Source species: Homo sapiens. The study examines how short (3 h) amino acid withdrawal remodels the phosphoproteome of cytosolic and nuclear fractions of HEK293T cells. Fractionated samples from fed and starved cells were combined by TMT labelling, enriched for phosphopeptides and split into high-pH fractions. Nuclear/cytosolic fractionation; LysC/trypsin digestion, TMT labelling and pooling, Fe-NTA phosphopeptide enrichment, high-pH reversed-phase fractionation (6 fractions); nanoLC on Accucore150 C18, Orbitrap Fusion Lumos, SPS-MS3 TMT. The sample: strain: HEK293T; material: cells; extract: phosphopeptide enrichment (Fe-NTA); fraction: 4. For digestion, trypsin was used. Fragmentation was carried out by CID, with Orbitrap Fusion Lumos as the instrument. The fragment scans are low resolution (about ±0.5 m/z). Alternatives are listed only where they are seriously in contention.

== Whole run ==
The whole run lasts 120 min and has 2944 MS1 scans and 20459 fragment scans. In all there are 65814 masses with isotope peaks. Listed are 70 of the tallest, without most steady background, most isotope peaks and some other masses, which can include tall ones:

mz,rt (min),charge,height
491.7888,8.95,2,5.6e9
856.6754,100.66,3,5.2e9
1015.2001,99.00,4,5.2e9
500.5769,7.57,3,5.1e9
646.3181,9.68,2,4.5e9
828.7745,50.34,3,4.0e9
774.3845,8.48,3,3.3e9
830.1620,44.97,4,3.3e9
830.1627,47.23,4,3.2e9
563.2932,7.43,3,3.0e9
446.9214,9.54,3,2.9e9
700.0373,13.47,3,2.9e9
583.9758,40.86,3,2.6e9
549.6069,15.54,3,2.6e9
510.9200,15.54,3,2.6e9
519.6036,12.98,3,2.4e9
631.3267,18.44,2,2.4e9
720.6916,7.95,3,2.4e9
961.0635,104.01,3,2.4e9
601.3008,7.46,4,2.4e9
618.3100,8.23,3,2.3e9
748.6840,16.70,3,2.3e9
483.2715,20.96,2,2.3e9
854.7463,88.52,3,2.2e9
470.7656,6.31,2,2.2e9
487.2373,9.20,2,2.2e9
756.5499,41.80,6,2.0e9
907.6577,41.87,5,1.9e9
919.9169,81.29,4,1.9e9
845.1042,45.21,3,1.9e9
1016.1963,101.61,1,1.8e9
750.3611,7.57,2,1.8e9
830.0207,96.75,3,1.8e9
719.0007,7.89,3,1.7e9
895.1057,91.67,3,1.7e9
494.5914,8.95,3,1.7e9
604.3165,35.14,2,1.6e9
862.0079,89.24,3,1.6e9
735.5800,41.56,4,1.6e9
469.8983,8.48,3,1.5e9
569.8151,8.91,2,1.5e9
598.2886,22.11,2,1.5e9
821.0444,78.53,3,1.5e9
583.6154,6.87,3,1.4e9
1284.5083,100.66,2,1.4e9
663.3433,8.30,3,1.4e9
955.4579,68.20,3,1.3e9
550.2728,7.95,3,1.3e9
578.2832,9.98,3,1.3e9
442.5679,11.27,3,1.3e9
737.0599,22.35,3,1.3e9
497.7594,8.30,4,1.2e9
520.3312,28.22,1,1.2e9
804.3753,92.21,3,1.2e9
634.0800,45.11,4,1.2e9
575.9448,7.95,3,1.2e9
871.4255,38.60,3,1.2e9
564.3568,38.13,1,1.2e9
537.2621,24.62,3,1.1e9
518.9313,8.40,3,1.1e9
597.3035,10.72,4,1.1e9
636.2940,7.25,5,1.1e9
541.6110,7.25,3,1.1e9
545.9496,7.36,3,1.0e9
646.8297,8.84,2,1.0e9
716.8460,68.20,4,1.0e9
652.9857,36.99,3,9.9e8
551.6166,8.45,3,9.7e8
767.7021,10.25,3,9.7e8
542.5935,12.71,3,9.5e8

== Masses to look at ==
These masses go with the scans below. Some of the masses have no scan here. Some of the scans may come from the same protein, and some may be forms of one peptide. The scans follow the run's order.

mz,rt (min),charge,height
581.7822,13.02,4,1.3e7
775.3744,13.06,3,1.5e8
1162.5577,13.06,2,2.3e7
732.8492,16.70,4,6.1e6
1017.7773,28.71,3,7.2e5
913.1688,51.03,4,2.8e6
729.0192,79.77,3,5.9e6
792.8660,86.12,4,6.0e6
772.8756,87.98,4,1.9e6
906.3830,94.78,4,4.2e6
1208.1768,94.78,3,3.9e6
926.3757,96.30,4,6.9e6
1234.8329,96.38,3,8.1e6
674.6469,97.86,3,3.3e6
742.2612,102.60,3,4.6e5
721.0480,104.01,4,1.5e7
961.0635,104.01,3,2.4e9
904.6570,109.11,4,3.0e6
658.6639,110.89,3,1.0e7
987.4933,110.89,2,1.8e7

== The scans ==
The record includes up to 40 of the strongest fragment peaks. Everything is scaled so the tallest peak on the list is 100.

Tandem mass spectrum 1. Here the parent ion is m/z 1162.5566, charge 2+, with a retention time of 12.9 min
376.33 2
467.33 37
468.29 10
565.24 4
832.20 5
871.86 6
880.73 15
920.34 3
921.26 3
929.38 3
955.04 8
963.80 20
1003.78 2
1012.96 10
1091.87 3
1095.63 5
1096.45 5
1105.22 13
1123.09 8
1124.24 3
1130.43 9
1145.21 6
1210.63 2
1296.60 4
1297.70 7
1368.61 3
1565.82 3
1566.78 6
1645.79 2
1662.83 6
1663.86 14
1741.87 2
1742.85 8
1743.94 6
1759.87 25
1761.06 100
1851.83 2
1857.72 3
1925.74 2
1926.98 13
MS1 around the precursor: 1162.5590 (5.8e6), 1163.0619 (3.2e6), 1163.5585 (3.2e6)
Candidate peptides: {"(+229.16)-APS(+79.97)PPPTASNSSNSQSEK(+229.16)": "98%"}
Protein: Mesoderm induction early response protein 1 (MIER1, Q8N108)
Assigned peaks:
376.33: y1
1095.63: y8
1296.60: y10
1565.82: y13
1662.83: y14
832.20: y14(2+)
1759.87: y15
880.73: y15(2+)
1926.98: y16
565.24: b3
1645.79: y14-NH3
1741.87: y15-H2O
1742.85: y15-NH3
955.04: y16-H2O(2+)
467.33: b3-H3PO4
929.38: a7
963.80: y16(2+) or y17-H3PO4(2+)
468.29: b3-H3PO4 isotope
1743.94: y15-NH3 isotope

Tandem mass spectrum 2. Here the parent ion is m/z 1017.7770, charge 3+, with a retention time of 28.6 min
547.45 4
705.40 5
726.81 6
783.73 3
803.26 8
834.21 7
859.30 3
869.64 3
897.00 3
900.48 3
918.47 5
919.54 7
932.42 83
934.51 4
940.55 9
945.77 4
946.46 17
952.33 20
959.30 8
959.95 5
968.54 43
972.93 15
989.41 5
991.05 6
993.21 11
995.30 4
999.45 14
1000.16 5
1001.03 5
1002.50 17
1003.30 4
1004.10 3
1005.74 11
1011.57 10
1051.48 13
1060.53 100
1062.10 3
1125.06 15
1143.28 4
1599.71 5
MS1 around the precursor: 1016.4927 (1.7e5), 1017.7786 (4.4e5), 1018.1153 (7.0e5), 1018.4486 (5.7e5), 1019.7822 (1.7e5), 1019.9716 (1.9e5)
Candidate peptides: {"(+229.16)-TS(+79.97)SFAEPGGGGGGGGGGPGGS(+79.97)ASGPGGTGGGK(+229.16)": "25%", "(+229.16)-TSS(+79.97)FAEPGGGGGGGGGGPGGS(+79.97)ASGPGGTGGGK(+229.16)": "25%", "(+229.16)-TS(+79.97)SFAEPGGGGGGGGGGPGGSAS(+79.97)GPGGTGGGK(+229.16)": "10%", "(+229.16)-T(+79.97)SSFAEPGGGGGGGGGGPGGS(+79.97)ASGPGGTGGGK(+229.16)": "10%"}
Localization is not certain.
Protein: Glycogen synthase kinase-3 alpha (GSK3A, P49840), if the peptide is right
Assigned peaks, assuming the first:
547.45: y4
859.30: y8
726.81: y15(2+)
783.73: y17(2+)
869.64: y20(2+)
1060.53: y26(2+)
803.26: b5
932.42: b6
1599.71: b17
989.41: b21(2+)
934.51: y24-H3PO4(2+)
1051.48: y26-H2O(2+)
897.00: b20-H2O(2+)
940.55: b21-H3PO4(2+)
1011.57: y26-H3PO4(2+) or b7-H2O
1125.06: y27(2+) or b26-H3PO4(2+)

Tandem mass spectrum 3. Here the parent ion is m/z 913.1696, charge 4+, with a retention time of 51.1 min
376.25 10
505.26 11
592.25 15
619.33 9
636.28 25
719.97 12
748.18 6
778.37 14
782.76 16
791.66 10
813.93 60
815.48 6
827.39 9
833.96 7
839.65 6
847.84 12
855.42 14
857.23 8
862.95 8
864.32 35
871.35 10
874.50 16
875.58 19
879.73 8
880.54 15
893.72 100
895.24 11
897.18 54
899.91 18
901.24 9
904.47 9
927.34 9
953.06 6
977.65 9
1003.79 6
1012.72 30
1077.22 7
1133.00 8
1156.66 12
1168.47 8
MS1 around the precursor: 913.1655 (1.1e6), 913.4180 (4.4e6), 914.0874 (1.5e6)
Candidate peptides: {"(+229.16)-LLDESESAAS(+79.97)SRAPS(+79.97)PPPTASNSSNSQSEK(+229.16)": "10%", "(+229.16)-LLDES(+79.97)ESAASSRAPS(+79.97)PPPTASNSSNSQSEK(+229.16)": "10%", "(+229.16)-LLDESES(+79.97)AASSRAPS(+79.97)PPPTASNSSNSQSEK(+229.16)": "10%", "(+229.16)-LLDESESAASS(+79.97)RAPS(+79.97)PPPTASNSSNSQSEK(+229.16)": "10%"}
Localization is not certain.
Protein: Mesoderm induction early response protein 1 (MIER1, Q8N108), if the peptide is right
Assigned peaks, assuming the first:
376.25: y1
505.26: y2
592.25: y3
880.54: y15(2+)
1012.72: y17(2+)
778.37: b12(2+)
813.93: b13(2+)
904.47: y6-NH3
1077.22: y19-H3PO4(2+)
897.18: b15-H3PO4(2+)
1133.00: b19-H2O(2+)
1168.47: b20-H2O(2+)

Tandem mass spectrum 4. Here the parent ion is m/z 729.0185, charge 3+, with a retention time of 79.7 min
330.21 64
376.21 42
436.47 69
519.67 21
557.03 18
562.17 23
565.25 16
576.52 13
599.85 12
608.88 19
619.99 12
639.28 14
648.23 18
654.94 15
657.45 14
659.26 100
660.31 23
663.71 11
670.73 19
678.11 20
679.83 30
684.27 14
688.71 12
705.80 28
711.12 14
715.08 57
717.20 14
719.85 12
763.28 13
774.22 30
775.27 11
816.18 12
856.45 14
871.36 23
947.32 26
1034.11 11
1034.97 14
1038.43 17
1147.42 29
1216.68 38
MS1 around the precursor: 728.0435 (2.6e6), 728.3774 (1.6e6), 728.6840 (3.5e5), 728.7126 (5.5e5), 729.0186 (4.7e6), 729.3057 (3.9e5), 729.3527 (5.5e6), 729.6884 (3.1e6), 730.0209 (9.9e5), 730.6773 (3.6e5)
Candidate peptides: {"(+229.16)-EELSSGDSLS(+79.97)PDPWK(+229.16)": "95%"}
Protein: Afadin (AFDN, P55196)
Assigned peaks:
376.21: y1
562.17: y2
659.26: y3
330.21: y3(2+)
774.22: y4
871.36: y5
436.47: y5(2+)
1038.43: y6
519.67: y6(2+)
576.52: y7(2+)
619.99: y8(2+)
705.80: y10(2+)
947.32: b7
1147.42: b9
565.25: b9-H2O(2+)
608.88: b10-H3PO4(2+)
715.08: b12-H3PO4(2+)
763.28: b13-H3PO4(2+)
856.45: b14-H3PO4(2+)
657.45: b11-H3PO4(2+) or b10(2+)
660.31: y3 isotope

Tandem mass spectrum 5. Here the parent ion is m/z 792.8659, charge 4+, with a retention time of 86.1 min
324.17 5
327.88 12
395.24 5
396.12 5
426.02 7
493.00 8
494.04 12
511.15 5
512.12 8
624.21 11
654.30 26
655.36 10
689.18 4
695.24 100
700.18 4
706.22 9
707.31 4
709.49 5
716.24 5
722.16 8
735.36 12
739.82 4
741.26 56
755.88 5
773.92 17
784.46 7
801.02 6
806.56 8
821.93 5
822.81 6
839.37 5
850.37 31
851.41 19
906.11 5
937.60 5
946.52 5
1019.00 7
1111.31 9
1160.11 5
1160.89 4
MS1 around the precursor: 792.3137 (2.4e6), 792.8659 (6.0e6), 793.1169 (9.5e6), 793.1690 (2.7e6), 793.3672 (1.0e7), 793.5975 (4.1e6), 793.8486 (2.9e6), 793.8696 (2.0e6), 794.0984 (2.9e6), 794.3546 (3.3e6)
Candidate peptides: {"(+229.16)-TYET(+79.97)PPPS(+79.97)PGLDPTFSNQPVPPDAVR": "55%"}
Protein: MAGUK p55 subfamily member 2 (MPP2, Q14168), if the peptide is right
Assigned peaks:
654.30: y6
327.88: y6(2+)
850.37: y8
494.04: b2
735.36: y7-H2O
706.22: b4-H3PO4
946.52: b15-H3PO4(2+)
1111.31: b18-H3PO4(2+)
655.36: y6 isotope
707.31: b4-H3PO4 isotope
851.41: y8 isotope

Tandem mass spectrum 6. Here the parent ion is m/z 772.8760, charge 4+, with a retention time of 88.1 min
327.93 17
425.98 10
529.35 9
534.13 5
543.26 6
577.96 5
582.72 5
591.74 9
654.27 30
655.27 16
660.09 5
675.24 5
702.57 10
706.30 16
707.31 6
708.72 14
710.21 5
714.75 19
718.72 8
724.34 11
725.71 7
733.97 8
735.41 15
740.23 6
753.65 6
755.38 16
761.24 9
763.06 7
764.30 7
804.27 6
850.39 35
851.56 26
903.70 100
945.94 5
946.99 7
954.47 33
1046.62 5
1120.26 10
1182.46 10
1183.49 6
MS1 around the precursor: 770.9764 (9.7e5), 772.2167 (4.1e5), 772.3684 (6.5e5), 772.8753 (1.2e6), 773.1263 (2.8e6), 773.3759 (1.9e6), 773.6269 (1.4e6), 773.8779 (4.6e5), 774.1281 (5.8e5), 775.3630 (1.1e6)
Candidate peptides: {"(+229.16)-TYETPPPS(+79.97)PGLDPTFSNQPVPPDAVR": "65%", "(+229.16)-TYET(+79.97)PPPSPGLDPTFSNQPVPPDAVR": "20%"}
Localization is not certain.
Protein: MAGUK p55 subfamily member 2 (MPP2, Q14168)
Assigned peaks, assuming the first:
654.27: y6
850.39: y8
425.98: y8(2+)
714.75: y13(2+)
763.06: y14(2+)
954.47: y18(2+)
724.34: b4
1182.46: b8
1120.26: b18(2+)
735.41: y7-H2O
706.30: b4-H2O
733.97: b12-H3PO4(2+)
591.74: b8(2+) or b9-H3PO4(2+)
655.27: y6 isotope
707.31: b4-H2O isotope
1183.49: b8 isotope

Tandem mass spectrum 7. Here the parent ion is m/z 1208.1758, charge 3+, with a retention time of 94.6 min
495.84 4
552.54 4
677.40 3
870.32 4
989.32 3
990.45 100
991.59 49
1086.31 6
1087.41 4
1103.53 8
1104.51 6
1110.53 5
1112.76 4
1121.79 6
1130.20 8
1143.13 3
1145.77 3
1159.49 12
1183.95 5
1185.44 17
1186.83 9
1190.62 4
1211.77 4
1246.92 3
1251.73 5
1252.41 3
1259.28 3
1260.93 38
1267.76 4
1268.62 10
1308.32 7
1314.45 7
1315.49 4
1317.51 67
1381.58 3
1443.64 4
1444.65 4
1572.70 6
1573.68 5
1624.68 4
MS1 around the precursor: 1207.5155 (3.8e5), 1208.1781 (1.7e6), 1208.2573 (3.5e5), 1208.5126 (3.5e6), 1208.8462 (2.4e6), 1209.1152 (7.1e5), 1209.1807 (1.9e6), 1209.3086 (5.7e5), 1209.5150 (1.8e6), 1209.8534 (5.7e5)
Candidate peptides: {"(+229.16)-YFDTNSEVEEES(+79.97)EEDEDYIPSEDWK(+229.16)": "85%"}
Protein: Mesoderm induction early response protein 1 (MIER1, Q8N108)
Assigned peaks:
677.40: y3
990.45: y6
495.84: y6(2+)
1103.53: y7
1381.58: y9
870.32: b5
1086.31: b7
1185.44: b8
1314.45: b9
1443.64: b10
1572.70: b11
1260.93: b18(2+)
1317.51: b19(2+)
991.59: y6 isotope
1087.41: b7 isotope
1104.51: y7 isotope
1315.49: b9 isotope
1444.65: b10 isotope
1573.68: b11 isotope

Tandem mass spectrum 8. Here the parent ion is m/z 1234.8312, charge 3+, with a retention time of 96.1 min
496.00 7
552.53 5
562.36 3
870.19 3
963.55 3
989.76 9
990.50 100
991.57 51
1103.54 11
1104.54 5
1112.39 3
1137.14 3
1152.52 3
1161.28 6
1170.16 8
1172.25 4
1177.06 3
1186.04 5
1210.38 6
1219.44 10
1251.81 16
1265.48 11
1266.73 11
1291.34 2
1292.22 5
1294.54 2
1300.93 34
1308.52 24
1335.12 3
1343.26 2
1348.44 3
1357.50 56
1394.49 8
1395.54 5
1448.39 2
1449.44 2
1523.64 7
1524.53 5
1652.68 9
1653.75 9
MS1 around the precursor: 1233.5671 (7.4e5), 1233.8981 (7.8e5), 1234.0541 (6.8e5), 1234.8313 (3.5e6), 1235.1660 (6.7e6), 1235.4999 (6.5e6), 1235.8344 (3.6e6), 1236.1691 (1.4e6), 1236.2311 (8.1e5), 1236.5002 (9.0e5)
Against scan 7, this peptide measures about 79.97 Da heavier. Shared peaks include scan 7's y6, y6(2+) and y7. Shifted by that mass, divided by the ion's charge: that scan's b8 to 1265.48, b9 to 1394.49, b10 to 1523.64, b11 to 1652.68, b18(2+) to 1300.93.
Candidate peptides: {"(+229.16)-YFDTNS(+79.97)EVEEES(+79.97)EEDEDYIPSEDWK(+229.16)": "55%", "(+229.16)-Y(+79.97)FDTNSEVEEES(+79.97)EEDEDYIPSEDWK(+229.16)": "25%", "(+229.16)-YFDT(+79.97)NSEVEEES(+79.97)EEDEDYIPSEDWK(+229.16)": "10%"}
Localization is not certain.
Protein: Mesoderm induction early response protein 1 (MIER1, Q8N108)
Assigned peaks, assuming the first:
562.36: y2
990.50: y6
496.00: y6(2+)
1103.54: y7
552.53: y7(2+)
1266.73: y8
1265.48: b8
1394.49: b9
1523.64: b10
1652.68: b11
1300.93: b18(2+)
1112.39: b16-H3PO4(2+)
1152.52: b16-H2O(2+)
1170.16: b17-H3PO4(2+)
1251.81: b18-H3PO4(2+)
991.57: y6 isotope
1104.54: y7 isotope
1395.54: b9 isotope
1653.75: b11 isotope

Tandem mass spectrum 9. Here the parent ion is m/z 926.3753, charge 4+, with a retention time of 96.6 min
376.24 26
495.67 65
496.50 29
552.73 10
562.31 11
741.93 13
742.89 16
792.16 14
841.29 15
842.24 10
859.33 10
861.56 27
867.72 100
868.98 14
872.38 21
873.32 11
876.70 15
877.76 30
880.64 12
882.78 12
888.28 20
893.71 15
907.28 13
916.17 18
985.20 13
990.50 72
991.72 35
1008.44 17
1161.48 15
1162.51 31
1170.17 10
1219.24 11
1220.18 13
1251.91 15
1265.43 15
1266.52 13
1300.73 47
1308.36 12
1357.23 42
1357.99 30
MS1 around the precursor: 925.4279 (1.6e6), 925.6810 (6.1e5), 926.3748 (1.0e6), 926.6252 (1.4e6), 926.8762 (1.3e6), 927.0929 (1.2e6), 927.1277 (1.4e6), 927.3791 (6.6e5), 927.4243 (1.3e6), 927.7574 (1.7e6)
Candidate peptides: {"(+229.16)-YFDTNS(+79.97)EVEEES(+79.97)EEDEDYIPSEDWK(+229.16)": "25%", "(+229.16)-Y(+79.97)FDTNSEVEEES(+79.97)EEDEDYIPSEDWK(+229.16)": "15%", "(+229.16)-YFDT(+79.97)NSEVEEES(+79.97)EEDEDYIPSEDWK(+229.16)": "15%", "(+229.16)-YFDT(+79.97)NS(+79.97)EVEEESEEDEDYIPSEDWK(+229.16)": "15%"}
Localization is not certain.
Protein: Mesoderm induction early response protein 1 (MIER1, Q8N108), if the peptide is right
Assigned peaks, assuming the first:
376.24: y1
562.31: y2
990.50: y6
495.67: y6(2+)
877.76: y12(2+)
1265.43: b8
1161.48: b16(2+)
1300.73: b18(2+)
1357.23: b19(2+)
868.98: y12-H2O(2+)
861.56: b12-H3PO4(2+)
1170.17: b17-H3PO4(2+)
1251.91: b18-H3PO4(2+)
1308.36: b19-H3PO4(2+)
1219.24: b17(2+) or y17(2+)

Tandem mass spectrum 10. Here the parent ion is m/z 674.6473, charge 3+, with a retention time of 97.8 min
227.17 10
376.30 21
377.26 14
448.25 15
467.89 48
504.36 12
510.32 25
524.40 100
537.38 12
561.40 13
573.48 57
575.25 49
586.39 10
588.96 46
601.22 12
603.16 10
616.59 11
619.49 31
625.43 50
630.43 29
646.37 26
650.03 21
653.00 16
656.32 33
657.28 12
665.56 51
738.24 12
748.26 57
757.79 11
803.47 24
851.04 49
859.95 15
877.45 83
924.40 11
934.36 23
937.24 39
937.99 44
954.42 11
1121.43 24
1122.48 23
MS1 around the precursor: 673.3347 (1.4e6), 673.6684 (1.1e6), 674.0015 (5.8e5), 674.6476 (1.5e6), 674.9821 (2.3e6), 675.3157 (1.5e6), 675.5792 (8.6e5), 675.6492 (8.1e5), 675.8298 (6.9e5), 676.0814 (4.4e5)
Candidate peptides: {"(+229.16)-TFMEIT(+79.97)LEEDSIER": "95%"}
Protein: Condensin-2 complex subunit G2 (NCAPG2, Q86XI2)
Assigned peaks:
504.36: y4
619.49: y5
748.26: y6
877.45: y7
586.39: y9(2+)
738.24: b4
573.48: b7(2+)
803.47: b11(2+)
859.95: b12(2+)
924.40: b13(2+)
601.22: y5-H2O
537.38: y9-H3PO4(2+)
934.36: b6-H3PO4
524.40: b7-H3PO4(2+)
588.96: b8-H3PO4(2+)
851.04: b12-H2O(2+)

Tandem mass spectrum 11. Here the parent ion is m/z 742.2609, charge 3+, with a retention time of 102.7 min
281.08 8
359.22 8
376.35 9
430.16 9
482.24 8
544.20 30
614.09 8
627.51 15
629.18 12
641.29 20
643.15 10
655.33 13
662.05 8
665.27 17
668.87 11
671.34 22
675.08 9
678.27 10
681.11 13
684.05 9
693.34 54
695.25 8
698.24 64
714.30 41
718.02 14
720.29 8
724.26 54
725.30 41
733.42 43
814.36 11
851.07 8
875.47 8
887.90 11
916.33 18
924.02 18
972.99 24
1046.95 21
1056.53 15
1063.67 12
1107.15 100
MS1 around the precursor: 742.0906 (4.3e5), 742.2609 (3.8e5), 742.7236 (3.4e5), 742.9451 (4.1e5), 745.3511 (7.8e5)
Candidate peptides: {"(+229.16)-EES(+79.97)EES(+79.97)DEDMGFGLFD": "60%"}
Protein: Putative ribosomal protein uL10-like (RPLP0P6, Q8NHW5) (or a close relative), if the peptide is right
Assigned peaks:
281.08: y2
359.22: b1
720.29: b9(2+)
814.36: b11(2+)
887.90: b12(2+)
916.33: b13(2+)
972.99: b14(2+)
614.09: b8-H3PO4(2+)
671.34: b9-H3PO4(2+)
924.02: b14-H3PO4(2+)
655.33: y6 or b3

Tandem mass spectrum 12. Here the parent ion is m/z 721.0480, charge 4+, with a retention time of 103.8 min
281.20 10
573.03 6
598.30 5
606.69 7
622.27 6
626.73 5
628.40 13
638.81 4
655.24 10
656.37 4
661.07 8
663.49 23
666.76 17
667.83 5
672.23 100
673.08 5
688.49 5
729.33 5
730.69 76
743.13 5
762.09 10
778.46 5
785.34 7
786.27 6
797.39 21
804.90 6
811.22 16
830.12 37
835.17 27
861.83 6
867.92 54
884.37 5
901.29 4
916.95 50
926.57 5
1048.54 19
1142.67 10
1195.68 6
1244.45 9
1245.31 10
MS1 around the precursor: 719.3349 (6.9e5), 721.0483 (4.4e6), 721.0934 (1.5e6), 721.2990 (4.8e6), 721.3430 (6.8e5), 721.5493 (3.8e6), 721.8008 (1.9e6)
Candidate peptides: {"(+229.16)-VEAK(+229.16)EES(+79.97)EES(+79.97)DEDMGFGLFD": "99%"}
Protein: Putative ribosomal protein uL10-like (RPLP0P6, Q8NHW5) (or a close relative)
Assigned peaks:
281.20: y2
598.30: y5
655.24: y6
901.29: y8
573.03: b6(2+)
785.34: b9(2+)
926.57: b11(2+)
1048.54: b13(2+)
1142.67: b15(2+)
1244.45: b17(2+)
672.23: b8-H3PO4(2+)
1195.68: b17-H3PO4(2+)

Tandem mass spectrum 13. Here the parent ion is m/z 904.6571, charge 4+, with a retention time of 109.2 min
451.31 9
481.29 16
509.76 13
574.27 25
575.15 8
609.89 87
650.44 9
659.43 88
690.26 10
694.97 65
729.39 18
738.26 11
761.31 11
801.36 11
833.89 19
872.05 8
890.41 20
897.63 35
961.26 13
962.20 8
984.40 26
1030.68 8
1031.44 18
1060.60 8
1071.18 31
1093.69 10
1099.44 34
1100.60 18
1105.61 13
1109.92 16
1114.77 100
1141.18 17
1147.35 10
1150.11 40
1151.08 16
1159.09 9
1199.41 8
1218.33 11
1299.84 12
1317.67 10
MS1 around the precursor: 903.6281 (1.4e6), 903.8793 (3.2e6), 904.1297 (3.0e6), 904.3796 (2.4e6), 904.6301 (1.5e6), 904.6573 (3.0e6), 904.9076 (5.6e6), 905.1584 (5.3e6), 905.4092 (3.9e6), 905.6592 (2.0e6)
Candidate peptides: {"(+229.16)-EEMAAEAGEAVAS(+79.97)PMDDGFVSLDSPSYVLYR": "85%"}
Protein: Protein farnesyltransferase/geranylgeranyltransferase type-1 subunit alpha (FNTA, P49354)
Assigned peaks:
451.31: y3
897.63: y7
984.40: y8
1099.44: y9
650.44: y11(2+)
1031.44: y18(2+)
1114.77: y19(2+)
1150.11: y20(2+)
1199.41: y21(2+)
690.26: b4
761.31: b5
890.41: b6
961.26: b7
481.29: b7(2+)
509.76: b8(2+)
1147.35: b9
574.27: b9(2+)
1218.33: b10
609.89: b10(2+)
1317.67: b11
659.43: b11(2+)
694.97: b12(2+)
1159.09: b20(2+)
1105.61: y19-H2O(2+)
1060.60: b19-H3PO4(2+)
1109.92: b20-H3PO4(2+) or b19(2+)
1299.84: y23(2+) or y11
962.20: b7 isotope
1100.60: y9 isotope

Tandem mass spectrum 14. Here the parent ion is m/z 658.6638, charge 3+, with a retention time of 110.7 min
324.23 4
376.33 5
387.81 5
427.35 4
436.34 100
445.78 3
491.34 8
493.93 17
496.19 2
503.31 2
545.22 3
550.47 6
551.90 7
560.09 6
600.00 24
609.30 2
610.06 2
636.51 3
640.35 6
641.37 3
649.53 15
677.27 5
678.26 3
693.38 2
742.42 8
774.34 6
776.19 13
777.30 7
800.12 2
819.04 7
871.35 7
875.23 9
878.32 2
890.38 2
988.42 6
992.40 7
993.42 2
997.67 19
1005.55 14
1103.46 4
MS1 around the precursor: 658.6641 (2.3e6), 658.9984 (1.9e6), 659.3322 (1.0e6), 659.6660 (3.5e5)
Candidate peptides: {"(+42.01)-AGS(+79.97)PELVVLDPPWDK(+229.16)": "99%"}
Protein: Kinetochore-associated protein NSL1 homolog (NSL1, Q96IY1)
Assigned peaks:
376.33: y1
491.34: y2
774.34: y4
387.81: y4(2+)
871.35: y5
436.34: y5(2+)
493.93: y6(2+)
600.00: y8(2+)
819.04: y12(2+)
776.19: b7
875.23: b8
988.42: b9
1103.46: b10
742.42: b13(2+)
890.38: b9-H3PO4
445.78: b9-H3PO4(2+)
1005.55: b10-H3PO4
551.90: b11-H3PO4(2+)
693.38: b13-H3PO4(2+)
649.53: y9(2+) or b12(2+)

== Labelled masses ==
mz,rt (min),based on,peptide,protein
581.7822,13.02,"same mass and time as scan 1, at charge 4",(+229.16)-APS(+79.97)PPPTASNSSNSQSEK(+229.16),MIER1
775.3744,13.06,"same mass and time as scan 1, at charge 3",(+229.16)-APS(+79.97)PPPTASNSSNSQSEK(+229.16),MIER1
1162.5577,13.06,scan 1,(+229.16)-APS(+79.97)PPPTASNSSNSQSEK(+229.16),MIER1
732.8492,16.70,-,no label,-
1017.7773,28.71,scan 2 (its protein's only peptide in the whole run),(+229.16)-TS(+79.97)SFAEPGGGGGGGGGGPGGS(+79.97)ASGPGGTGGGK(+229.16) (only a guess),"GSK3A, if the peptide is right (rests on one peptide)"
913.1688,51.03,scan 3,(+229.16)-LLDESESAAS(+79.97)SRAPS(+79.97)PPPTASNSSNSQSEK(+229.16) (only a guess),"MIER1, if the peptide is right"
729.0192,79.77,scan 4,(+229.16)-EELSSGDSLS(+79.97)PDPWK(+229.16),AFDN
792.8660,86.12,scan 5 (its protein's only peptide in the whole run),(+229.16)-TYET(+79.97)PPPS(+79.97)PGLDPTFSNQPVPPDAVR (uncertain),"MPP2, if the peptide is right (rests on one peptide)"
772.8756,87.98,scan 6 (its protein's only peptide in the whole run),(+229.16)-TYETPPPS(+79.97)PGLDPTFSNQPVPPDAVR (site uncertain),MPP2 (rests on one peptide)
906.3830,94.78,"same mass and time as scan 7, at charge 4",(+229.16)-YFDTNSEVEEES(+79.97)EEDEDYIPSEDWK(+229.16),MIER1
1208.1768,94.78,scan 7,(+229.16)-YFDTNSEVEEES(+79.97)EEDEDYIPSEDWK(+229.16),MIER1
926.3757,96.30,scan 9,(+229.16)-YFDTNS(+79.97)EVEEES(+79.97)EEDEDYIPSEDWK(+229.16) (only a guess),"MIER1, if the peptide is right"
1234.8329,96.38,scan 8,(+229.16)-YFDTNS(+79.97)EVEEES(+79.97)EEDEDYIPSEDWK(+229.16) (site uncertain),MIER1
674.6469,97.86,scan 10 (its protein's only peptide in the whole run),(+229.16)-TFMEIT(+79.97)LEEDSIER,NCAPG2 (rests on one peptide)
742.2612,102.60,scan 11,(+229.16)-EES(+79.97)EES(+79.97)DEDMGFGLFD (uncertain),"RPLP0P6 (or a close relative), if the peptide is right"
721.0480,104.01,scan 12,(+229.16)-VEAK(+229.16)EES(+79.97)EES(+79.97)DEDMGFGLFD,RPLP0P6 (or a close relative)
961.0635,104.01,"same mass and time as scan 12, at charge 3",(+229.16)-VEAK(+229.16)EES(+79.97)EES(+79.97)DEDMGFGLFD,RPLP0P6 (or a close relative)
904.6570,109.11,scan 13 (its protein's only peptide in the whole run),(+229.16)-EEMAAEAGEAVAS(+79.97)PMDDGFVSLDSPSYVLYR,FNTA (rests on one peptide)
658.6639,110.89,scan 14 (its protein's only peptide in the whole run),(+42.01)-AGS(+79.97)PELVVLDPPWDK(+229.16),NSL1 (rests on one peptide)
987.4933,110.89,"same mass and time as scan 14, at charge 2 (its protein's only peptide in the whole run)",(+42.01)-AGS(+79.97)PELVVLDPPWDK(+229.16),NSL1 (rests on one peptide)

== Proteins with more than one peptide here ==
- Scans 1, 7 and 8: 2 peptides of Mesoderm induction early response protein 1 (MIER1, Q8N108). These scans cover residues 155-179 and 375-392 of its 512 residues. Scans 3 and 9 may belong here too.